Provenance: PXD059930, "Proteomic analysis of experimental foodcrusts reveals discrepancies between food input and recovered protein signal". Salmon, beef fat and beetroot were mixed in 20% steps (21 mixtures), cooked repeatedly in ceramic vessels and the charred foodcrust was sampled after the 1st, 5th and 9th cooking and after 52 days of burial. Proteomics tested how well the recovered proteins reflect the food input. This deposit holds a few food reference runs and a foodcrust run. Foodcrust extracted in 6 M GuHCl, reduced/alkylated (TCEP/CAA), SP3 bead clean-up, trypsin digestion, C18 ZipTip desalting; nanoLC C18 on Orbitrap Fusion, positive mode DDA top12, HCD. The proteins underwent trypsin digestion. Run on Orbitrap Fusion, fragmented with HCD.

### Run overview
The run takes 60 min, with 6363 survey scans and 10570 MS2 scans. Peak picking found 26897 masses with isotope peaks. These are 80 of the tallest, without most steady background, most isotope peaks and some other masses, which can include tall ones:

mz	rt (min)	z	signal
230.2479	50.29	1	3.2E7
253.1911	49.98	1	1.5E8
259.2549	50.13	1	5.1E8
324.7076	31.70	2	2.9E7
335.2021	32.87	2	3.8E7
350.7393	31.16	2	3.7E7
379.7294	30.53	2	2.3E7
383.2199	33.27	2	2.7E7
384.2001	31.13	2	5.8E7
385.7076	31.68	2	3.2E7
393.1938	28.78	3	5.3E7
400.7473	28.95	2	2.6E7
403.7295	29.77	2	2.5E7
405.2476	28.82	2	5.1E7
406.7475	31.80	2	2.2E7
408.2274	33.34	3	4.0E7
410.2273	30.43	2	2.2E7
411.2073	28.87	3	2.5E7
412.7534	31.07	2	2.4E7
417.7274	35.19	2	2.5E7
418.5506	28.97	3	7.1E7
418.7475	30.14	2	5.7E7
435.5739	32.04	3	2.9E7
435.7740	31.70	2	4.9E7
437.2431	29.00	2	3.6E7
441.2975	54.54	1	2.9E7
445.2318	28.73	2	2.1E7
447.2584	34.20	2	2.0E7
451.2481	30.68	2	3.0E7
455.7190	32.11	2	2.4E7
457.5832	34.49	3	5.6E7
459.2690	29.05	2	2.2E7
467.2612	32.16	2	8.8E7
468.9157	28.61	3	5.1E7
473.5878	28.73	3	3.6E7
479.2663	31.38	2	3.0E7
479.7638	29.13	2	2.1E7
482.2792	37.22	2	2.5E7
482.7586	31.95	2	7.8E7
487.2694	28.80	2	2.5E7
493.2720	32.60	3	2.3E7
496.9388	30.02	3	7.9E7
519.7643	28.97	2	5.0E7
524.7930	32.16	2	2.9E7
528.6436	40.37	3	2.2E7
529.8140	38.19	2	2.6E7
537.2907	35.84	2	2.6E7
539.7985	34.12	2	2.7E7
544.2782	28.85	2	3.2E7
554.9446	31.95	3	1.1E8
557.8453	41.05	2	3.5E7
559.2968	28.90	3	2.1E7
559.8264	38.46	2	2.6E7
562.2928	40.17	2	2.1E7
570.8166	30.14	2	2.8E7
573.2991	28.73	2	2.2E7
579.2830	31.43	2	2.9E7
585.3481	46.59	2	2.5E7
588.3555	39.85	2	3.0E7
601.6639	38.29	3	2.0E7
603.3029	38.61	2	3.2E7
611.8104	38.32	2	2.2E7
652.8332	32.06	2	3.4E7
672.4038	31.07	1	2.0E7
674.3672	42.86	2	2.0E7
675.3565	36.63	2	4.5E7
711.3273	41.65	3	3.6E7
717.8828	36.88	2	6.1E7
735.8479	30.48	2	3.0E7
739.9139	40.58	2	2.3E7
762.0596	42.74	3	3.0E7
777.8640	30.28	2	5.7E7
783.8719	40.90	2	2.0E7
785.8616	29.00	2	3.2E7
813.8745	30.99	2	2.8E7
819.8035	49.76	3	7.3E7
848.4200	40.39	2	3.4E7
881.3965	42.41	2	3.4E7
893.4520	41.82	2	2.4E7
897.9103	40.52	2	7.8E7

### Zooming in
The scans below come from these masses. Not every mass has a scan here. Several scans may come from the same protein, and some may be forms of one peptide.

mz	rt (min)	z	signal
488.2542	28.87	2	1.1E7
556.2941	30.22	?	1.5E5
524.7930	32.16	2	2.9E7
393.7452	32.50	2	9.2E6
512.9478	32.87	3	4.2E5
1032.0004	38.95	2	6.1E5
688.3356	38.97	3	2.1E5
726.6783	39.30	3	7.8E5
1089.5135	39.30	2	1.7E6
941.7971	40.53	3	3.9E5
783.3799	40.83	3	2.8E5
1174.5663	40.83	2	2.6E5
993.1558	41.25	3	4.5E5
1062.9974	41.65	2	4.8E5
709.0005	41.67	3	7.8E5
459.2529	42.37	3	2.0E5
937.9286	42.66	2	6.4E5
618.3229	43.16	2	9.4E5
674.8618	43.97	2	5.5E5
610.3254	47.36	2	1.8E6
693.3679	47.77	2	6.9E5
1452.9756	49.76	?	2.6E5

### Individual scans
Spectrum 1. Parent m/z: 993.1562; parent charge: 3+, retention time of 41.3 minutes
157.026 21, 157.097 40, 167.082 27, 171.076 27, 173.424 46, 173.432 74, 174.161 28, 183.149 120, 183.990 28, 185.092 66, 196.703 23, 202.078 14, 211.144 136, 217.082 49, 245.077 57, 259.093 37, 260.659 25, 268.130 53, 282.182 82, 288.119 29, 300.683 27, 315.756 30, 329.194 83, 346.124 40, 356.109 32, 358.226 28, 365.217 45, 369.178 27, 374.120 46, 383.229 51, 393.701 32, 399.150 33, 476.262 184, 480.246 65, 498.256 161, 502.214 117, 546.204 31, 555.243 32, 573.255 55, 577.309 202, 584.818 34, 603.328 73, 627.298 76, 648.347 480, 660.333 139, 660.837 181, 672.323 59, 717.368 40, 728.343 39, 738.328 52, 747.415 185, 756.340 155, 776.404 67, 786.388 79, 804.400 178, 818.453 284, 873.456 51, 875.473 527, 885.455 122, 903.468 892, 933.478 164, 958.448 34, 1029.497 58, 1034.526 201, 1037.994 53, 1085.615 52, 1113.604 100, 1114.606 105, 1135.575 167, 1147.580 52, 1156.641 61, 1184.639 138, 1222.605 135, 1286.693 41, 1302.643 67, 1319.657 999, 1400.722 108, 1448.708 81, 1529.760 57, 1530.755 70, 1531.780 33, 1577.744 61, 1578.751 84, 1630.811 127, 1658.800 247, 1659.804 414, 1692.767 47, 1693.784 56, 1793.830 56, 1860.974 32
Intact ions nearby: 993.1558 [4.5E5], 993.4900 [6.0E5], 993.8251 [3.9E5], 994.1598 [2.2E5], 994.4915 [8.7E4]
Assignment: FRDLANSVPLATDEEPSTTDAVATFRGP [secure, 99%]
Peak annotations:
ion	m/z
y3+	329.194
y4+	476.262
y5+	577.309
y6+	648.347
y7+	747.415
y8+	818.453
y9+	933.478
y10+	1034.526
y11+	1135.575
y12+	1222.605
y13+	1319.657
y13++	660.333
y14+	1448.708
y15+	1577.744
y16+	1692.767
y17+	1793.830
y20++	1037.994
b5+	603.328
b6+	717.368
b7+	804.400
b8+	903.468
b10+	1113.604
b11+	1184.639
b13+	1400.722
b14+	1529.760
b15+	1658.800
y13-NH3+	1302.643
b7-H2O+	786.388
b7-H2O++	393.701
b8-H2O+	885.455
a7+	776.404
a8+	875.473
a10+	1085.615
a11+	1156.641
a15+	1630.811
int PS-CO	157.097
int PS-H2O	167.082
int PL-CO	183.149
int PS	185.092
int PL	211.144
int TD	217.082
int DE	245.077
int EE	259.093
int PLA	282.182
int ATD	288.119
int TDE	346.124
int DEE-H2O	356.109
int DEE	374.120
int PLAT	383.229
int PLATD	498.256
int PSTTD	502.214
int PSTTDA	573.255
int PLATDE	627.298
y13++ M+1	660.837
b10+ M+1	1114.606
b14+ M+1	1530.755
y15+ M+1	1578.751
b15+ M+1	1659.804
y16+ M+1	1693.784

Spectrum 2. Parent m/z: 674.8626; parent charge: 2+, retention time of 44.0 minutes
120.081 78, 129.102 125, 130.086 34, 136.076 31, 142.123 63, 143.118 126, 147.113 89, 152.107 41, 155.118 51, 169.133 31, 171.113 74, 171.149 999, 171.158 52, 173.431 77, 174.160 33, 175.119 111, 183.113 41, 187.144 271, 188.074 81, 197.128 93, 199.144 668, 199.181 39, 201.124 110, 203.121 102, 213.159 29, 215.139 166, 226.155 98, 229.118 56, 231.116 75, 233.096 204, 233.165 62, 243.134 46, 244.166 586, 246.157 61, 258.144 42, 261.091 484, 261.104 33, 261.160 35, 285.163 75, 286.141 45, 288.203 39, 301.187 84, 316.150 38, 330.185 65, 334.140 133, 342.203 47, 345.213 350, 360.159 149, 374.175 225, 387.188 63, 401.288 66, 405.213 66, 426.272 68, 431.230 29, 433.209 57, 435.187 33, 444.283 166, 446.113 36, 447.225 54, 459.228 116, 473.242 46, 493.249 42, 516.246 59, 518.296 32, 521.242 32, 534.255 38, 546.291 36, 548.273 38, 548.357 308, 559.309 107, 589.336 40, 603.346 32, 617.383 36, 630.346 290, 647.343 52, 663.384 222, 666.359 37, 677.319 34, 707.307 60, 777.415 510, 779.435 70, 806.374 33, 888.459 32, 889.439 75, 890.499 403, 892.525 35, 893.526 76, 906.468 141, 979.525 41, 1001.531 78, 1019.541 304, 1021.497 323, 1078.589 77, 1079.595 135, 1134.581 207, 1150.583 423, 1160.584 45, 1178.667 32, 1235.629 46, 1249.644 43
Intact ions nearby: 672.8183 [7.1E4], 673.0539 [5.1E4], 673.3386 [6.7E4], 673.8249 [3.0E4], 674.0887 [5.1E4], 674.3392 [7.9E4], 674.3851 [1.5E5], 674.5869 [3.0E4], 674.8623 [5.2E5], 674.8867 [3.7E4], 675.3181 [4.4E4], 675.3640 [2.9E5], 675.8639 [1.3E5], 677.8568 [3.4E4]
Assignment: VVMELFADVTPK [secure, 99%]
Peak annotations:
ion	m/z
y1+	147.113
y2+	244.166
y3+	345.213
y4+	444.283
y5+	559.309
y6+	630.346
y7+	777.415
y8+	890.499
y9+	1019.541
y10+	1150.583
y11+	1249.644
b2+	199.144
b3+	330.185
b4+	459.228
y1-H2O+	129.102
y1-NH3+	130.086
y2-H2O+	226.155
y4-H2O+	426.272
y9-H2O+	1001.531
a2+	171.149
a4+	431.230
int VT-H2O	183.113
int VT	201.124
int VM-CO	203.121
int EL-CO	215.139
int VM	231.116
int ME-CO	233.096
int LF-CO	233.165
int EL	243.134
int ME	261.091
int LF	261.160
int ADV	286.141
int DVT	316.150
int FAD	334.140
int VME	360.159
int MEL	374.175
int ADVT	387.188
int FADV	433.209
int LFAD	447.225
int VMEL	473.242
int MELF	521.242
immonium F	120.081

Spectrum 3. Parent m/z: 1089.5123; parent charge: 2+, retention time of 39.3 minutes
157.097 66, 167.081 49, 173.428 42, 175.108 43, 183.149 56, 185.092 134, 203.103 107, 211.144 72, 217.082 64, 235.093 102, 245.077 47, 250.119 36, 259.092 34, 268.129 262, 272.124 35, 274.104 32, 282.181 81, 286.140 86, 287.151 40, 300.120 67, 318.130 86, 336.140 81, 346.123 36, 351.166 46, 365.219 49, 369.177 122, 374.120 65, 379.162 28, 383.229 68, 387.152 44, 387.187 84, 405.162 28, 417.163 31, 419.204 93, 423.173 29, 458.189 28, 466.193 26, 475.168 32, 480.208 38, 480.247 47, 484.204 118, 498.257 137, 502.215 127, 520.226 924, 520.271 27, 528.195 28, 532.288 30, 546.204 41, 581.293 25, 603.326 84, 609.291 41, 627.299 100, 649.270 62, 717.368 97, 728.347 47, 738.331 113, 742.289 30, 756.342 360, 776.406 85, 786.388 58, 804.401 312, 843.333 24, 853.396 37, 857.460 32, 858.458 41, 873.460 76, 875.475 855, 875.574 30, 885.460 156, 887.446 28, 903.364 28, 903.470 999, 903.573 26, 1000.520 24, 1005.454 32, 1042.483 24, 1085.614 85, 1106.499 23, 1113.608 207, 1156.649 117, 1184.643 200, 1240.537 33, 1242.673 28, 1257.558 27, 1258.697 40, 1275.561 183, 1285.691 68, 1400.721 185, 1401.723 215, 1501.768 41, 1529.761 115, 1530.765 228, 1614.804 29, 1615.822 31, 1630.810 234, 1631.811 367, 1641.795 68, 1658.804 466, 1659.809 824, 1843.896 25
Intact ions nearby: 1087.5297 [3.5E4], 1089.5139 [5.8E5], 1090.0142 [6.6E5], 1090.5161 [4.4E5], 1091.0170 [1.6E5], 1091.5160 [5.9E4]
Compared with scan 1, this peptide measures about 799.44 Da lighter. The peaks in common include scan 1's b6+, b7+, b8+, b10+, b11+, b13+, b14+ and b15+. Shifted by that mass: scan 1's y10+ to 235.093 (y2+ here), y11+ to 336.140 (y3+ here), y12+ to 423.173 (y4+ here), y13+ to 520.226 (y5+ here), y14+ to 649.270 (y6+ here).
Assignment: FRDLANSVPLATDEEPSTTD [secure, 99%]
Peak annotations:
ion	m/z
y2+	235.093
y3+	336.140
y4+	423.173
y5+	520.226
y6+	649.270
y12+	1275.561
b3+	419.204
b4+	532.288
b5+	603.326
b6+	717.368
b7+	804.401
b8+	903.470
b9+	1000.520
b10+	1113.608
b11+	1184.643
b12+	1285.691
b13+	1400.721
b14+	1529.761
b15+	1658.804
y2-H2O+	217.082
y3-H2O+	318.130
y4-H2O+	405.162
y5-H2O+	502.215
y12-H2O+	1257.558
b2-NH3+	287.151
b7-H2O+	786.388
b8-H2O+	885.460
a7+	776.406
a8+	875.475
a10+	1085.614
a11+	1156.649
a14+	1501.768
a15+	1630.810
int PS-CO	157.097
int PS-H2O	167.081
int TT-CO	175.108
int PL-CO	183.149
int PS	185.092
int TT	203.103
int PL	211.144
int DE	245.077
int EE	259.092
int PST-H2O	268.129
int PLA	282.181
int PST	286.140
int TDE	346.123
int DEE	374.120
int PLAT	383.229
int PSTT	387.187
int ATDE	417.163
int TDEE	475.168
int PLATD	498.257
int PLATDE	627.299
b13+ M+1	1401.723
a15+ M+1	1631.811
b15+ M+1	1659.809

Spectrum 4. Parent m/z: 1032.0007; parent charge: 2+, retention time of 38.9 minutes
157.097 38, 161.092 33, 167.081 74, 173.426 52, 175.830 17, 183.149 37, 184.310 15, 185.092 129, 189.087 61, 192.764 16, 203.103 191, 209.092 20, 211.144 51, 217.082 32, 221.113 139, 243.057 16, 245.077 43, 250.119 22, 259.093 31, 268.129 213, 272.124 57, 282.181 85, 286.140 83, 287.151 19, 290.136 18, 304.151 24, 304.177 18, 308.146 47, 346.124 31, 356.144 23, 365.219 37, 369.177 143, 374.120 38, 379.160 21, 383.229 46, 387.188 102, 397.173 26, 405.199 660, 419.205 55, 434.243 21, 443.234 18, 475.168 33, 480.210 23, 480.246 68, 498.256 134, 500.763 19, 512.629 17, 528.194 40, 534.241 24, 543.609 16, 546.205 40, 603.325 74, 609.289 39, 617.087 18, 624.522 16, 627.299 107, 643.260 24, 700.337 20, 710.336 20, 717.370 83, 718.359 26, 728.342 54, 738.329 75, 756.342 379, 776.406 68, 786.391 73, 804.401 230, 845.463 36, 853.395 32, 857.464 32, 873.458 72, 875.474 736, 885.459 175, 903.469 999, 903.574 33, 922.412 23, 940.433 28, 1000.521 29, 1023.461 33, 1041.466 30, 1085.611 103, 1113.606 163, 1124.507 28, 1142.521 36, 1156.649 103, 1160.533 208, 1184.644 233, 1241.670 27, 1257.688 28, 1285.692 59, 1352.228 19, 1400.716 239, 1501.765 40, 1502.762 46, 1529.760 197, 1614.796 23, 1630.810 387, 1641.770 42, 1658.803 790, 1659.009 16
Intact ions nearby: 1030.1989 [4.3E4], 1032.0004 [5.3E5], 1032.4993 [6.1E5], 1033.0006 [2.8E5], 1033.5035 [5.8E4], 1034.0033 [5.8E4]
Compared with scan 3, the neutral mass is about 115.02 Da lighter. Shared peaks include that scan's b8+, b9+, b10+, b11+, b12+, b13+, b14+ and b15+. Moved by the same mass: that scan's y3+ to 221.113 (y2+ here), y4+ to 308.146 (y3+ here), y5+ to 405.199 (y4+ here), y6+ to 534.241 (y5+ here), y12+ to 1160.533 (y11+ here).
Assignment: FRDLANSVPLATDEEPSTT [secure, 99%]
Peak annotations:
ion	m/z
y2+	221.113
y3+	308.146
y4+	405.199
y5+	534.241
y11+	1160.533
b2+	304.177
b3+	419.205
b5+	603.325
b6+	717.370
b7+	804.401
b8+	903.469
b9+	1000.521
b9++	500.763
b10+	1113.606
b11+	1184.644
b12+	1285.692
b13+	1400.716
b14+	1529.760
b15+	1658.803
y2-H2O+	203.103
y3-H2O+	290.136
y4-H2O+	387.188
y11-H2O+	1142.521
b2-NH3+	287.151
b6-NH3+	700.337
b7-H2O+	786.391
b8-H2O+	885.459
b15-NH3+	1641.770
a7+	776.406
a8+	875.474
a10+	1085.611
a11+	1156.649
a12+	1257.688
a14+	1501.765
a15+	1630.810
int PS-CO	157.097
int ST-CO	161.092
int PS-H2O	167.081
int PL-CO	183.149
int PS	185.092
int ST	189.087
int PL	211.144
int TD	217.082
int DE	245.077
int EE	259.093
int PST-H2O	268.129
int PLA	282.181
int PST	286.140
int TDE	346.124
int EEP	356.144
int DEE	374.120
int PLAT	383.229
int TDEE	475.168
int PLATD	498.256
int PLATDE	627.299
a14+ M+1	1502.762

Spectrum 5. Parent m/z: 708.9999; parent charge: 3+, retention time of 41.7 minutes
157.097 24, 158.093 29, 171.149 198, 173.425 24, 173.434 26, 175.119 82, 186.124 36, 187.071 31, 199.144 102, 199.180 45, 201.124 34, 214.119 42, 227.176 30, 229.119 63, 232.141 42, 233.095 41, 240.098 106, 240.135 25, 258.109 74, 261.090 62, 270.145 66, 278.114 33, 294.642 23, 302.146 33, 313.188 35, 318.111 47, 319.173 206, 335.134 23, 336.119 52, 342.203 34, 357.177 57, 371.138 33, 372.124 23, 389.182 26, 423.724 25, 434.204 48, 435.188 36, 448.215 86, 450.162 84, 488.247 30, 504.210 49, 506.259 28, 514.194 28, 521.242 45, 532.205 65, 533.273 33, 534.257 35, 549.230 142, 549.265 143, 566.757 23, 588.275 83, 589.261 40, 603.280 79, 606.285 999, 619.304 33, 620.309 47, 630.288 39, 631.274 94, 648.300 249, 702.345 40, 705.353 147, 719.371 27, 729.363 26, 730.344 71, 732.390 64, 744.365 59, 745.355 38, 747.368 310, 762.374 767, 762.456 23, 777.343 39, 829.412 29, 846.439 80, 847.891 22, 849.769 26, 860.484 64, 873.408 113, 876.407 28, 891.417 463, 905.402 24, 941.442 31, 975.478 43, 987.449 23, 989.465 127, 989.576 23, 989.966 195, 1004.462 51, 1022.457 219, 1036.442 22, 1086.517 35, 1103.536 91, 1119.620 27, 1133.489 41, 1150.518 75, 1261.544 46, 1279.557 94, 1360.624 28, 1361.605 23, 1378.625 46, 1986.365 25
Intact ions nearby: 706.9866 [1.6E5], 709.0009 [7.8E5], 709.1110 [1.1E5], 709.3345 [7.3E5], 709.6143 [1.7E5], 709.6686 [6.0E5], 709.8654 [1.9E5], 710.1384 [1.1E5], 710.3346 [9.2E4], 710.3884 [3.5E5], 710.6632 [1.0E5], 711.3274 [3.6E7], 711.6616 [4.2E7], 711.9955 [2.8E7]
Assignment: VVDGYNVVEQMEGVGTESGR [secure, 99%]
Peak annotations:
ion	m/z
y1+	175.119
y2+	232.141
y3+	319.173
y4+	448.215
y5+	549.265
y6+	606.285
y7+	705.353
y8+	762.374
y9+	891.417
y10+	1022.457
y11+	1150.518
y12+	1279.557
y13+	1378.625
b2+	199.144
b5+	534.257
b6+	648.300
b7+	747.368
b8+	846.439
b9+	975.478
b10+	1103.536
y1-NH3+	158.093
y3-NH3+	302.146
y6-H2O+	588.275
y6-NH3+	589.261
y6-H2O++	294.642
y8-H2O+	744.365
y8-NH3+	745.355
y9-H2O+	873.408
y11-NH3+	1133.489
y11-H2O++	566.757
y12-H2O+	1261.544
y13-H2O+	1360.624
y13-NH3+	1361.605
b6-H2O+	630.288
b6-NH3+	631.274
b7-H2O+	729.363
b7-NH3+	730.344
b8-NH3+	829.412
b10-NH3+	1086.517
a2+	171.149
a5+	506.259
a7+	719.371
int GV	157.097
int NV-CO	186.124
int EG	187.071
int VE-CO	201.124
int NV	214.119
int VE	229.119
int ME-CO	233.095
int EQ-H2O	240.098
int EQ	258.109
int ME	261.090
int YN	278.114
int NVV	313.188
int MEG	318.111
int GYN	335.134
int DGY	336.119
int VEQ	357.177
int GYNV	434.204
int VDGY	435.188
int DGYN	450.162

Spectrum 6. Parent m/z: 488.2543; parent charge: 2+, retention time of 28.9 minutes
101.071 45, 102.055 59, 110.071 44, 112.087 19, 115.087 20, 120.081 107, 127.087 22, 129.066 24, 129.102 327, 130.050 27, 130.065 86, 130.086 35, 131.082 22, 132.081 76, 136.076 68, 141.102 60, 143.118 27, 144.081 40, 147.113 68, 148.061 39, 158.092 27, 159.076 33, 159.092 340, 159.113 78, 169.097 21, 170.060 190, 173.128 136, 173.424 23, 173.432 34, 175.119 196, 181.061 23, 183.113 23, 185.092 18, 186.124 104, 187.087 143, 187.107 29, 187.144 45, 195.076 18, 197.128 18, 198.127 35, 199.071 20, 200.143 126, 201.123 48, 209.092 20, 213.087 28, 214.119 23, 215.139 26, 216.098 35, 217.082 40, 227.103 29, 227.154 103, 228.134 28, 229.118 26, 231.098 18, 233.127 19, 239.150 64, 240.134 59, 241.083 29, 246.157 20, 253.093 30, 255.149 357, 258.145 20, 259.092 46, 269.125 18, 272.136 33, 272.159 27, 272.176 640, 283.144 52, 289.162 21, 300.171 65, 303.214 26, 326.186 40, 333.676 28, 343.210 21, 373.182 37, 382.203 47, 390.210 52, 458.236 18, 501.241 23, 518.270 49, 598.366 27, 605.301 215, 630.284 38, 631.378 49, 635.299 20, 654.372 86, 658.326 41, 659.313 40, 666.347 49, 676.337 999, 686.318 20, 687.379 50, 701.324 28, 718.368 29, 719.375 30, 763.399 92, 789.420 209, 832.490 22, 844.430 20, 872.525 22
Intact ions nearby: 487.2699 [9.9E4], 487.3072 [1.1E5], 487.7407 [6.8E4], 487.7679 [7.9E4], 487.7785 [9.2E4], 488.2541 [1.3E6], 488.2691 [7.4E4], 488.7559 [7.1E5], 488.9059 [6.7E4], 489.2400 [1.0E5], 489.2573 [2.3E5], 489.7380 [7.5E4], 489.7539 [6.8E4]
Assignment: WIASQTNR [secure, 99%]
Peak annotations:
ion	m/z
y1+	175.119
y2+	289.162
y3+	390.210
y4+	518.270
y5+	605.301
y6+	676.337
y7+	789.420
b2+	300.171
b4+	458.236
y1-NH3+	158.092
y2-NH3+	272.136
y3-NH3+	373.182
y4-NH3+	501.241
y6-H2O+	658.326
y6-NH3+	659.313
a2+	272.176
a3+	343.210
int AS-CO	131.082
int AS	159.076
int SQ	216.098
int IAS	272.159
immonium Q	101.071
immonium R-NH3	112.087
immonium W	159.092

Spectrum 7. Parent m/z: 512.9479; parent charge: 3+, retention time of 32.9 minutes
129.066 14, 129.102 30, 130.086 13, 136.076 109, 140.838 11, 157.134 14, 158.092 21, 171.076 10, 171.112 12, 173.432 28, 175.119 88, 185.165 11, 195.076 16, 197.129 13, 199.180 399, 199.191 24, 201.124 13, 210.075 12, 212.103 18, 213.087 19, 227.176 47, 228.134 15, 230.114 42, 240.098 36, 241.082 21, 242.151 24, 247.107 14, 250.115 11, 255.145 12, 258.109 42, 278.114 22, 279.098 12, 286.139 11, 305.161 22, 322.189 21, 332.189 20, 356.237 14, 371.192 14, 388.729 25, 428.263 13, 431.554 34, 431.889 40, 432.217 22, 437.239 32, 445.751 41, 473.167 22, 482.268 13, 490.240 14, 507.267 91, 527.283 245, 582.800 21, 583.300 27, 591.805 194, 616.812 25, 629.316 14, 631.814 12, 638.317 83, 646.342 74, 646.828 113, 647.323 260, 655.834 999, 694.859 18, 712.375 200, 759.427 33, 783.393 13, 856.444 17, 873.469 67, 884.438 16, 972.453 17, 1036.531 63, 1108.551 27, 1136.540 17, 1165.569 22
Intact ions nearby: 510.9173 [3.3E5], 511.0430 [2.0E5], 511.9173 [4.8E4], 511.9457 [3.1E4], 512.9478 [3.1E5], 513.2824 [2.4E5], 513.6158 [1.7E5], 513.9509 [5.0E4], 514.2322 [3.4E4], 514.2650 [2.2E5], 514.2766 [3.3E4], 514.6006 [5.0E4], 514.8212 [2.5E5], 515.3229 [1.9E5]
Assignment: LIQEYNLRGQFR [secure, 99%]
Peak annotations:
ion	m/z
y1+	175.119
y2+	322.189
y4+	507.267
y5++	332.189
y6++	388.729
y7++	445.751
y8++	527.283
y9++	591.805
y10++	655.834
y11++	712.375
b2+	227.176
y1-NH3+	158.092
y2-NH3+	305.161
y4-NH3+	490.240
y5-NH3+	646.342
y6-NH3+	759.427
y7-NH3+	873.469
y7-NH3++	437.239
y8-NH3+	1036.531
y9-NH3+	1165.569
y9-H2O++	582.800
y10-H2O++	646.828
y10-NH3++	647.323
a2+	199.180
int NL	228.134
int QE-CO	230.114
int QE-H2O	240.098
int IQ	242.151
int QE	258.109
int YN	278.114
int IQE	371.192
immonium Y	136.076
y9-H2O++ M+1	583.300

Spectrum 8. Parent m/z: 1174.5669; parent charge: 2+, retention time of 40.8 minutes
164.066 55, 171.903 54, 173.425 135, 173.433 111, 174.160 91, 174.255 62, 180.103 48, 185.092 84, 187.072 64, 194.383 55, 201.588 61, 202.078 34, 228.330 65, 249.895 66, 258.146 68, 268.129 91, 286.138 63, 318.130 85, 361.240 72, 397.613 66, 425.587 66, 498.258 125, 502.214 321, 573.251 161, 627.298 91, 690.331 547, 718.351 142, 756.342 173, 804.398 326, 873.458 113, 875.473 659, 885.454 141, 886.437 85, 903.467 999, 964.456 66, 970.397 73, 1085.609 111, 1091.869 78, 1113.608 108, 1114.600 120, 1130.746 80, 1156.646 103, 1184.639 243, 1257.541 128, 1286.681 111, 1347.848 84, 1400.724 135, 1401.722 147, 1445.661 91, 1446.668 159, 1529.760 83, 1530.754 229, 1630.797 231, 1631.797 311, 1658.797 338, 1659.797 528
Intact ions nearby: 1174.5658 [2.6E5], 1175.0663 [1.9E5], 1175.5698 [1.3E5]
Against scan 3, this peptide measures about 170.11 Da heavier. Shared peaks include scan 3's b7+, b8+, b10+, b11+, b13+, b14+ and b15+. Moved by the same mass: scan 3's y5+ to 690.331 (y7+ here), y12+ to 1445.661 (y14+ here).
Assignment: FRDLANSVPLATDEEPSTTDAV [probable, 90%]
Peak annotations:
ion	m/z
y7+	690.331
y14+	1445.661
b7+	804.398
b8+	903.467
b10+	1113.608
b11+	1184.639
b13+	1400.724
b14+	1529.760
b15+	1658.797
y3-H2O+	286.138
b8-H2O+	885.454
b8-NH3+	886.437
a8+	875.473
a10+	1085.609
a11+	1156.646
a15+	1630.797
int TTD	318.130
int PLATD	498.258
int PSTTD	502.214
int PSTTDA	573.251
int PLATDE	627.298
b13+ M+1	1401.722
y14+ M+1	1446.668
a15+ M+1	1631.797
b15+ M+1	1659.797

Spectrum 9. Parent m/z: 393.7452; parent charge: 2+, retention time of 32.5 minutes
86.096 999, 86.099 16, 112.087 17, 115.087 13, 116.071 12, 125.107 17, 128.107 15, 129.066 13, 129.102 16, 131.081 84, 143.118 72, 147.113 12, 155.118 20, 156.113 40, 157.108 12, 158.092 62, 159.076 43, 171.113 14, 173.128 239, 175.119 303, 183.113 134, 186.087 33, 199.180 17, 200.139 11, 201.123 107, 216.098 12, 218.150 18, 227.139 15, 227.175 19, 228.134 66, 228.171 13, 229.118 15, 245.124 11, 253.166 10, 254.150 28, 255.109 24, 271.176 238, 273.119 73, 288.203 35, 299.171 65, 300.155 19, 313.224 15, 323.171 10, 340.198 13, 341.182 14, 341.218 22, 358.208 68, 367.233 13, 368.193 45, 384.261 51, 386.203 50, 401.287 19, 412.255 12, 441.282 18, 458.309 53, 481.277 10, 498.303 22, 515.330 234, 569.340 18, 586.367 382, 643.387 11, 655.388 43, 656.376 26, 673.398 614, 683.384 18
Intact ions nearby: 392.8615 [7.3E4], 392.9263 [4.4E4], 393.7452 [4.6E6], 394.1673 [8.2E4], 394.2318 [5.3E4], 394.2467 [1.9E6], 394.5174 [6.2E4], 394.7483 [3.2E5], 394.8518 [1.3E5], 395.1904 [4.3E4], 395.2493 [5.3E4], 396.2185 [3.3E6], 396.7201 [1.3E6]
Assignment: ISAGGLLR [secure, 98%]
Peak annotations:
ion	m/z
y1+	175.119
y2+	288.203
y3+	401.287
y4+	458.309
y5+	515.330
y6+	586.367
y7+	673.398
b2+	201.123
b5+	386.203
y1-H2O+	157.108
y1-NH3+	158.092
y2-NH3+	271.176
y3-NH3+	384.261
y4-NH3+	441.282
y5-NH3+	498.303
y6-NH3+	569.340
y7-H2O+	655.388
y7-NH3+	656.376
b2-H2O+	183.113
b3-H2O+	254.150
b5-H2O+	368.193
b6-H2O+	481.277
a2+	173.128
a5+	358.208
int AG	129.066
int SA-CO	131.081
int GL-CO	143.118
int SA	159.076
int GL	171.113
int AGG	186.087
int LL-CO	199.180
int SAG	216.098
int LL	227.175
int GGL	228.134
int SAGG	273.119
int AGGL	299.171
int GGLL	341.218
immonium L/I	86.096
immonium R-NH3	112.087

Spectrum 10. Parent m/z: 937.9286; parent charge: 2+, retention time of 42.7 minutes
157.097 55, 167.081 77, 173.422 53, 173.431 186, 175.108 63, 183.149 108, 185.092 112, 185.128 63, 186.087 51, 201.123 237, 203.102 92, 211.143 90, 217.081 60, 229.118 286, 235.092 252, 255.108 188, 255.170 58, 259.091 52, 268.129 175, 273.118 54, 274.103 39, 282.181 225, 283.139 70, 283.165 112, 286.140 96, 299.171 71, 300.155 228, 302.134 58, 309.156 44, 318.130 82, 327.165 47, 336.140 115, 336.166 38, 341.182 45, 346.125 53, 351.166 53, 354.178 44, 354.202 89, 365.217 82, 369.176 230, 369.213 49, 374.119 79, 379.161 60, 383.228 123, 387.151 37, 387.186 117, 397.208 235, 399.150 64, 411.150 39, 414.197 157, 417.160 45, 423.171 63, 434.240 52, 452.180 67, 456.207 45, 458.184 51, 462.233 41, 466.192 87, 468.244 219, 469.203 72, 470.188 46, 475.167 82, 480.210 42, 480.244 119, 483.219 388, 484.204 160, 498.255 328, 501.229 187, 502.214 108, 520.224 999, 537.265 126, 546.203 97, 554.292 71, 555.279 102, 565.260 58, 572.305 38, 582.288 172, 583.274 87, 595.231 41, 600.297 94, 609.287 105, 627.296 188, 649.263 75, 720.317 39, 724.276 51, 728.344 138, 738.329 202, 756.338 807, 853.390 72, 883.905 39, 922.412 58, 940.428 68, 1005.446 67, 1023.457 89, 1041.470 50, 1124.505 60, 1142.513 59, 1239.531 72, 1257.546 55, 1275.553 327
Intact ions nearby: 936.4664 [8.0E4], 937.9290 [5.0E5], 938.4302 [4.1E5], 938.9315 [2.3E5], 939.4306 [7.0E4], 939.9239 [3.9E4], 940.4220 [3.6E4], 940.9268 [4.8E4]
Against scan 3, the neutral mass is about 303.17 Da lighter. Shared peaks include that scan's y2+, y3+, y4+, y5+, y6+ and y12+. Moved by the same mass: scan 3's b4+ to 229.118 (b2+ here), b5+ to 300.155 (b3+ here), b6+ to 414.197 (b4+ here), b7+ to 501.229 (b5+ here), b8+ to 600.297 (b6+ here).
Assignment: DLANSVPLATDEEPSTTD [secure, 99%]
Peak annotations:
ion	m/z
y2+	235.092
y3+	336.140
y4+	423.171
y5+	520.224
y6+	649.263
y12+	1275.553
b2+	229.118
b3+	300.155
b4+	414.197
b5+	501.229
b6+	600.297
y2-H2O+	217.081
y3-H2O+	318.130
y5-H2O+	502.214
y12-H2O+	1257.546
b5-H2O+	483.219
b5-NH3+	484.204
b6-H2O+	582.288
b6-NH3+	583.274
a2+	201.123
a6+	572.305
int ANS-H2O	255.108
int PST-H2O	268.129
int ANS	273.118
int PLA	282.181
int PST	286.140
int LAN	299.171
int TDE	346.125
int DEE	374.119
int PLAT	383.228
int PSTT	387.186
int ATDE	417.160
int TDEE	475.167
int PLATD	498.255
int PLATDE	627.296

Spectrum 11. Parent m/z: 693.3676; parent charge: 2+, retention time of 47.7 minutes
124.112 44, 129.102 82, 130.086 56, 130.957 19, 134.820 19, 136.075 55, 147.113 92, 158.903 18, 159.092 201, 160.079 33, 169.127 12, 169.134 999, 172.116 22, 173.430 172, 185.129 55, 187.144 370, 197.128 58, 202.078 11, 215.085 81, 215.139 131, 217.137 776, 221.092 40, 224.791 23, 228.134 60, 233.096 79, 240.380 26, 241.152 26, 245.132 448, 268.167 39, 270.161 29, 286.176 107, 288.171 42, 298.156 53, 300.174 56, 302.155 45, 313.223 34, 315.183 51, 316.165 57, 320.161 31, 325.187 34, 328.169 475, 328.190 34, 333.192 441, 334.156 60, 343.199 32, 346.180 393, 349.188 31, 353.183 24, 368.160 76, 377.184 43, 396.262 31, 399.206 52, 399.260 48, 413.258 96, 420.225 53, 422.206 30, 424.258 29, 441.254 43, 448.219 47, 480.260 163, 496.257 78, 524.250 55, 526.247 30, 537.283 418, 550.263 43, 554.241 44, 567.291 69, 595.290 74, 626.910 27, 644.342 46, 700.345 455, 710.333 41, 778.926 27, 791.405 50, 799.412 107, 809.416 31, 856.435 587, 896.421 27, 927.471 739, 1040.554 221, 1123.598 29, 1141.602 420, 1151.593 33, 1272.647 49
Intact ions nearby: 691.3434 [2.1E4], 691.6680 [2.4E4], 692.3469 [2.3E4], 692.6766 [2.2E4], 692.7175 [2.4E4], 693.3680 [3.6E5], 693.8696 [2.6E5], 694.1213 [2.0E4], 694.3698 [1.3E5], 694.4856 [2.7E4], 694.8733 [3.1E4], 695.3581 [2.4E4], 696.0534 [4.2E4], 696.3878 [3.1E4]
Assignment: LMTLAGVYGFWK [secure, 99%]
Peak annotations:
ion	m/z
y1+	147.113
y2+	333.192
y3+	480.260
y4+	537.283
y5+	700.345
y6+	799.412
y7+	856.435
y8+	927.471
y9+	1040.554
y10+	1141.602
y11+	1272.647
b2+	245.132
b3+	346.180
y1-H2O+	129.102
y1-NH3+	130.086
y2-H2O+	315.183
y2-NH3+	316.165
y10-H2O+	1123.598
b3-H2O+	328.169
b4-H2O+	441.254
a2+	217.137
int LA	185.129
int TL-CO	187.144
int TL-H2O	197.128
int MT-H2O	215.085
int TL	215.139
int YG	221.092
int AGV	228.134
int MT	233.096
int TLA-H2O	268.167
int TLA	286.176
int GVY	320.161
int FW	334.156
int TLAG	343.199
int YGF	368.160
int GVYG	377.184
int YGFW	554.241
immonium Y	136.075
immonium W	159.092

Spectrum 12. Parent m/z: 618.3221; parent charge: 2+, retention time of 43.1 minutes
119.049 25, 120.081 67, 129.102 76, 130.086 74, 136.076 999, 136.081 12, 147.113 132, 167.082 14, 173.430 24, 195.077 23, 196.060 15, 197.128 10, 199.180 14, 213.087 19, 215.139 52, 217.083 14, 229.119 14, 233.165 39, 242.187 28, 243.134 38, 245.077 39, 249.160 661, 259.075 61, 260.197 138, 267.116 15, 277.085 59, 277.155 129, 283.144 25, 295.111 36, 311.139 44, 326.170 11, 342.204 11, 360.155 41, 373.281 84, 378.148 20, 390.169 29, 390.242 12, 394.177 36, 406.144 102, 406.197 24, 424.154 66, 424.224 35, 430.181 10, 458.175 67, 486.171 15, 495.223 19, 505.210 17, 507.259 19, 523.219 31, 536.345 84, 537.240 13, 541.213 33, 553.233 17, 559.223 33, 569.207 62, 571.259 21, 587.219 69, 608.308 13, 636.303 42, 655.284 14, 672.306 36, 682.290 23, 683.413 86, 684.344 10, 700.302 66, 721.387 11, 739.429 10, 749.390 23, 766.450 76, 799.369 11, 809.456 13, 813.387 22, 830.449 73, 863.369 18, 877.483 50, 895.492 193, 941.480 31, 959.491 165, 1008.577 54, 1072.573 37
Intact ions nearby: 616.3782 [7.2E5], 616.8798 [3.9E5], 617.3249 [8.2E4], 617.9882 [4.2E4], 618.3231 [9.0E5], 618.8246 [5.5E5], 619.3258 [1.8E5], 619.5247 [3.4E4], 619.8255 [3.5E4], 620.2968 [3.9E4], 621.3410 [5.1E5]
Assignment: YLEM[Oxidation]FYILK [secure, 99%]
Peak annotations:
ion	m/z
y1+	147.113
y2+	260.197
y3+	373.281
y4+	536.345
y5+	683.413
y6+	830.449
y7+	959.491
y8+	1072.573
b2+	277.155
b3+	406.197
b4+	553.233
b5+	700.302
b6+	863.369
y1-H2O+	129.102
y1-NH3+	130.086
y2-H2O+	242.187
y6-CH4SO+	766.450
y7-CH4SO+	895.492
y7-H2O+	941.480
y8-CH4SO+	1008.577
b5-CH4SO+	636.303
b5-H2O+	682.290
b6-CH4SO+	799.369
a2+	249.160
a5+	672.306
int LE-CO	215.139
int LE	243.134
int EM[Oxidation]-H2O	259.075
int M[Oxidation]F-CO	267.116
int EM[Oxidation]	277.085
int FY-CO	283.144
int M[Oxidation]F	295.111
int FY	311.139
int LEM[Oxidation]	390.169
int YIL	390.242
int EM[Oxidation]F-H2O	406.144
int EM[Oxidation]F	424.154
int FYI	424.224
int M[Oxidation]FY	458.175
int LEM[Oxidation]F	537.240
int M[Oxidation]FYI	571.259
int EM[Oxidation]FY	587.219
immonium F	120.081
immonium Y	136.076

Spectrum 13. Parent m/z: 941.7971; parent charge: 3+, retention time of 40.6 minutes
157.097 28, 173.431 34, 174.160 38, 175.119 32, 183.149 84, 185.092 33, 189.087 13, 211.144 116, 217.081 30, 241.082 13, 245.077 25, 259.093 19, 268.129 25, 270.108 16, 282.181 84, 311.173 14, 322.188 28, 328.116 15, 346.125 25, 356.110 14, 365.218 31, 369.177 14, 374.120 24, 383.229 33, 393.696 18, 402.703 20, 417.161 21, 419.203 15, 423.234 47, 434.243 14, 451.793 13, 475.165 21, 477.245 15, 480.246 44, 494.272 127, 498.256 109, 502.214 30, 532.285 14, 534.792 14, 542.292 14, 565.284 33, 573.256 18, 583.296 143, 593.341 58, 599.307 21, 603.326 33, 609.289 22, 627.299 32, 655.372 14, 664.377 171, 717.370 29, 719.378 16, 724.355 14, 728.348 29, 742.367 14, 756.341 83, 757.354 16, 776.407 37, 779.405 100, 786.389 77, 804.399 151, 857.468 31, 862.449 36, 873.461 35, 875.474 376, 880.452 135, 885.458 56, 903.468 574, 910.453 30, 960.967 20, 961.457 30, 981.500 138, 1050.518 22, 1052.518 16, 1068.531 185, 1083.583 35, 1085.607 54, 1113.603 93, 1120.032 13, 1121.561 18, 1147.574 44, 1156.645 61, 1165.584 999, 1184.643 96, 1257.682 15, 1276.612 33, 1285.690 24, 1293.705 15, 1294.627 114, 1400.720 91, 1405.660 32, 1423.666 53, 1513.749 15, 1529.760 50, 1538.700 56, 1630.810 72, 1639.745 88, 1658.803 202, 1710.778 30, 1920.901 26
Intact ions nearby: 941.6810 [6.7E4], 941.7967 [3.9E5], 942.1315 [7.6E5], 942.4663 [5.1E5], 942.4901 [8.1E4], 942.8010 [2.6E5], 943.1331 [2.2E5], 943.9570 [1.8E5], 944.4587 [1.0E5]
Against scan 1, the neutral mass is about 154.08 Da lighter. Recurring here: that scan's b6+, b7+, b8+, b10+, b11+, b13+, b14+ and b15+. Moved by the same mass: that scan's y3+ to 175.119 (y1+ here), y4+ to 322.188 (y2+ here), y5+ to 423.234 (y3+ here), y6+ to 494.272 (y4+ here), y7+ to 593.341 (y5+ here).
Assignment: FRDLANSVPLATDEEPSTTDAVATFR [secure, 99%]
Peak annotations:
ion	m/z
y1+	175.119
y2+	322.188
y3+	423.234
y4+	494.272
y5+	593.341
y6+	664.377
y7+	779.405
y8+	880.452
y9+	981.500
y10+	1068.531
y11+	1165.584
y11++	583.296
y12+	1294.627
y13+	1423.666
y14+	1538.700
y15+	1639.745
y16+	1710.778
y18++	960.967
b3+	419.203
b4+	532.285
b5+	603.326
b6+	717.370
b7+	804.399
b7++	402.703
b8+	903.468
b10+	1113.603
b11+	1184.643
b12+	1285.690
b13+	1400.720
b14+	1529.760
b15+	1658.803
y4-NH3+	477.245
y8-H2O+	862.449
y10-H2O+	1050.518
y11-H2O+	1147.574
y12-H2O+	1276.612
y13-H2O+	1405.660
b7-H2O+	786.389
b7-H2O++	393.696
b8-H2O+	885.458
a7+	776.407
a8+	875.474
a10+	1085.607
a11+	1156.645
a15+	1630.810
int PS-CO	157.097
int PL-CO	183.149
int PS	185.092
int ST	189.087
int PL	211.144
int TD	217.081
int EE-H2O	241.082
int DE	245.077
int EE	259.093
int PLA	282.181
int TDE-H2O	328.116
int TDE	346.125
int DEE-H2O	356.110
int DEE	374.120
int PLAT	383.229
int ATDE	417.161
int TDEE	475.165
int PLATD	498.256
int PSTTD	502.214
int PLATDE	627.299

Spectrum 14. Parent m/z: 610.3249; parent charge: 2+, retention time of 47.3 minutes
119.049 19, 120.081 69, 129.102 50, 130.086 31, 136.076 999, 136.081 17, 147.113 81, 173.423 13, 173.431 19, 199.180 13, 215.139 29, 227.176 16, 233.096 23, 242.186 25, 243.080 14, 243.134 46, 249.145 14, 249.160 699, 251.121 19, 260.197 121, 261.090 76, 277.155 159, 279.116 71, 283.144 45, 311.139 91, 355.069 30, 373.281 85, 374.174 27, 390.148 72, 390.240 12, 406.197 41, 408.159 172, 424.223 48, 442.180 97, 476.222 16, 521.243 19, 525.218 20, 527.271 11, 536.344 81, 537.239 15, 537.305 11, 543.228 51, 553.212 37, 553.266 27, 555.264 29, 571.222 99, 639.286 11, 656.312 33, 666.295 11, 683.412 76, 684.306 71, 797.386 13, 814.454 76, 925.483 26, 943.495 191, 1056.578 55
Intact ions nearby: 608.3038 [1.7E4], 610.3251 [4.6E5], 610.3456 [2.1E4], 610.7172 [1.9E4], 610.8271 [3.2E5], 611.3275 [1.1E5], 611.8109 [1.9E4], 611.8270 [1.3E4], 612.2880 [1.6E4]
Against scan 12, the neutral mass is about 15.99 Da lighter. Shared peaks include that scan's b2+, b3+, y1+, y2+, y3+, y4+ and y5+. Moved by the same mass: that scan's b4+ to 537.239, b5+ to 684.306, y6+ to 814.454, y7+ to 943.495, y8+ to 1056.578.
Assignment: YLEMFYILK [secure, 99%]
Peak annotations:
ion	m/z
y1+	147.113
y2+	260.197
y3+	373.281
y4+	536.344
y5+	683.412
y6+	814.454
y7+	943.495
y8+	1056.578
b2+	277.155
b3+	406.197
b4+	537.239
b5+	684.306
y1-H2O+	129.102
y1-NH3+	130.086
y2-H2O+	242.186
y7-H2O+	925.483
b5-H2O+	666.295
a2+	249.160
a5+	656.312
int IL-CO	199.180
int LE-CO	215.139
int IL	227.176
int EM-CO	233.096
int EM-H2O	243.080
int LE	243.134
int MF-CO	251.121
int EM	261.090
int MF	279.116
int FY-CO	283.144
int FY	311.139
int LEM	374.174
int EMF-H2O	390.148
int YIL	390.240
int EMF	408.159
int FYI	424.223
int MFY	442.180
int LEMF	521.243
int FYIL	537.305
int MFYI	555.264
int EMFY	571.222
immonium F	120.081
immonium Y	136.076

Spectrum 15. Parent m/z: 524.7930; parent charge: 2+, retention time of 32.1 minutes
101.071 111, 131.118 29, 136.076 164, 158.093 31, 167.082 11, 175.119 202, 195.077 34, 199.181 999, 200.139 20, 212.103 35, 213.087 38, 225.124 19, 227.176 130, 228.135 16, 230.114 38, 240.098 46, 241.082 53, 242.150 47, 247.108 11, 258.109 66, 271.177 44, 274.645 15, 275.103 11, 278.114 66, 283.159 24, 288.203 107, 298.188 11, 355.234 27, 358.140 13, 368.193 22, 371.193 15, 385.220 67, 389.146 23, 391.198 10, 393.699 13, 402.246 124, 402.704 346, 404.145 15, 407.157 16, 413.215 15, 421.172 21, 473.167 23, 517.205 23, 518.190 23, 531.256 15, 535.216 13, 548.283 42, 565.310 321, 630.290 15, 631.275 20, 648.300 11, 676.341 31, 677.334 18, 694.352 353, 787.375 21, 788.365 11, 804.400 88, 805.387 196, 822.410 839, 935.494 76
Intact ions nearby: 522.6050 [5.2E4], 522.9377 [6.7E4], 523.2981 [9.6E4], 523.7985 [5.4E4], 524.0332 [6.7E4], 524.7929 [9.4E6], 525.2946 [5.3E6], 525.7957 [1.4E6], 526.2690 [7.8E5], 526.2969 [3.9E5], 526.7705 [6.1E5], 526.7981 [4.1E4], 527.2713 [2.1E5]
Relative to scan 7, this peptide measures about 488.25 Da lighter. Shared peaks include scan 7's b2+ and y1+. Shifted by that mass, divided by the ion's charge: scan 7's y8++ to 283.159 (y4++ here).
Assignment: LIQEYNLR [secure, 99%]
Peak annotations:
ion	m/z
y1+	175.119
y2+	288.203
y3+	402.246
y4+	565.310
y4++	283.159
y5+	694.352
y6+	822.410
y7+	935.494
b2+	227.176
b3+	355.234
y1-NH3+	158.093
y2-NH3+	271.177
y3-NH3+	385.220
y4-NH3+	548.283
y4-NH3++	274.645
y5-H2O+	676.341
y6-H2O+	804.400
y6-NH3+	805.387
y6-H2O++	402.704
a2+	199.181
int NL-CO	200.139
int NL	228.135
int QE-CO	230.114
int QE-H2O	240.098
int IQ	242.150
int QE	258.109
int YN	278.114
int IQE	371.193
int EYN-H2O	389.146
int YNL	391.198
int EYN	407.157
int QEY	421.172
int QEYN	535.216
immonium Q	101.071
immonium Y	136.076

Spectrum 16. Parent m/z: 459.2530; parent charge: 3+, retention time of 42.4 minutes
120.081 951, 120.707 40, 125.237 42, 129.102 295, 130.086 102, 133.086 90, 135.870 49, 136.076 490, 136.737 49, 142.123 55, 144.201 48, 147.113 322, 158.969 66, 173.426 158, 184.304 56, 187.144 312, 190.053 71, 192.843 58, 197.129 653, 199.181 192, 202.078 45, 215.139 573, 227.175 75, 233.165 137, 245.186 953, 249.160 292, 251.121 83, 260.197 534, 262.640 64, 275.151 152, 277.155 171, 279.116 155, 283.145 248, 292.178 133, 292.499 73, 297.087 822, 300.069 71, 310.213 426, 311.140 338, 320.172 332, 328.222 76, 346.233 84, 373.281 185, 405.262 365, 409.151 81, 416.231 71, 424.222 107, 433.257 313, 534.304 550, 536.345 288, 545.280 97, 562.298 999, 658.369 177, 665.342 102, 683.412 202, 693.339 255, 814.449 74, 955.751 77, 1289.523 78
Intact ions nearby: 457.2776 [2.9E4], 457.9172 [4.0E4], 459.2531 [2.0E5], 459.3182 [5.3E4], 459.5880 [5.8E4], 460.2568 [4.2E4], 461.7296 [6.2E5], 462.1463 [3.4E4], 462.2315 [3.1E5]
Relative to scan 14, the neutral mass is about 156.10 Da heavier. The peaks in common include that scan's y1+, y2+, y3+, y4+, y5+ and y6+. Moved by the same mass: that scan's b2+ to 433.257 (b3+ here), b3+ to 562.298 (b4+ here), b4+ to 693.339 (b5+ here).
Assignment: RYLEMFYILK [secure, 99%]
Peak annotations:
ion	m/z
y1+	147.113
y2+	260.197
y3+	373.281
y3++	187.144
y4+	536.345
y5+	683.412
y6+	814.449
b2+	320.172
b3+	433.257
b4+	562.298
b5+	693.339
y1-H2O+	129.102
y1-NH3+	130.086
b3-NH3+	416.231
a2+	292.178
a3+	405.262
a4+	534.304
a5+	665.342
int IL-CO	199.181
int IL	227.175
int YL-CO	249.160
int MF-CO	251.121
int YL	277.155
int MF	279.116
int FY-CO	283.145
int FY	311.140
int FYI	424.222
immonium F	120.081
immonium Y	136.076

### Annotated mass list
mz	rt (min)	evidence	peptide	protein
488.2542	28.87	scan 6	WIASQTNR	SS1
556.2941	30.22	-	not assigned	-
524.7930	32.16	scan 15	LIQEYNLR	SS1
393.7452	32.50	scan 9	ISAGGLLR	SS1
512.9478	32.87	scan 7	LIQEYNLRGQFR	SS1
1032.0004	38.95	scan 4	FRDLANSVPLATDEEPSTT	SS1
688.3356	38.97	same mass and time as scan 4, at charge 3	FRDLANSVPLATDEEPSTT	SS1
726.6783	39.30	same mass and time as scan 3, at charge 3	FRDLANSVPLATDEEPSTTD	SS1
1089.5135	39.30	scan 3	FRDLANSVPLATDEEPSTTD	SS1
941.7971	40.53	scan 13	FRDLANSVPLATDEEPSTTDAVATFR	SS1
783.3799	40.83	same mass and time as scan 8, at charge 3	FRDLANSVPLATDEEPSTTDAV	SS1
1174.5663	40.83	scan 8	FRDLANSVPLATDEEPSTTDAV	SS1
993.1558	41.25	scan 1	FRDLANSVPLATDEEPSTTDAVATFRGP	SS1
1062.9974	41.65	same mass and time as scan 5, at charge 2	VVDGYNVVEQMEGVGTESGR	Peptidyl-prolyl cis-trans isomerase (A0A0J8BDS6)
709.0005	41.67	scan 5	VVDGYNVVEQMEGVGTESGR	Peptidyl-prolyl cis-trans isomerase (A0A0J8BDS6)
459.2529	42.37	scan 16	RYLEMFYILK	SS1
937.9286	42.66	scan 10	DLANSVPLATDEEPSTTD	SS1
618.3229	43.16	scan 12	YLEM[Oxidation]FYILK	SS1
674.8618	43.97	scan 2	VVMELFADVTPK	Peptidyl-prolyl cis-trans isomerase (A0A0J8BDS6)
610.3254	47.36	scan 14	YLEMFYILK	SS1
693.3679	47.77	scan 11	LMTLAGVYGFWK	SS1
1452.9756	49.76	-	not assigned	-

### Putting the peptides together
- Scans 1, 3, 4, 6, 7, 8, 9, 10, 11, 12, 13, 14, 15 and 16: 13 peptides of Sucrose synthase (SS1, Q42652). These scans cover residues 577-596, 685-692, 706-717 and 729-766 of its 766 residues.
- Scans 2 and 5: 2 peptides of Peptidyl-prolyl cis-trans isomerase (BVRB_4g095580, A0A0J8BDS6). These scans cover residues 22-33 and 141-160 of its 176 residues.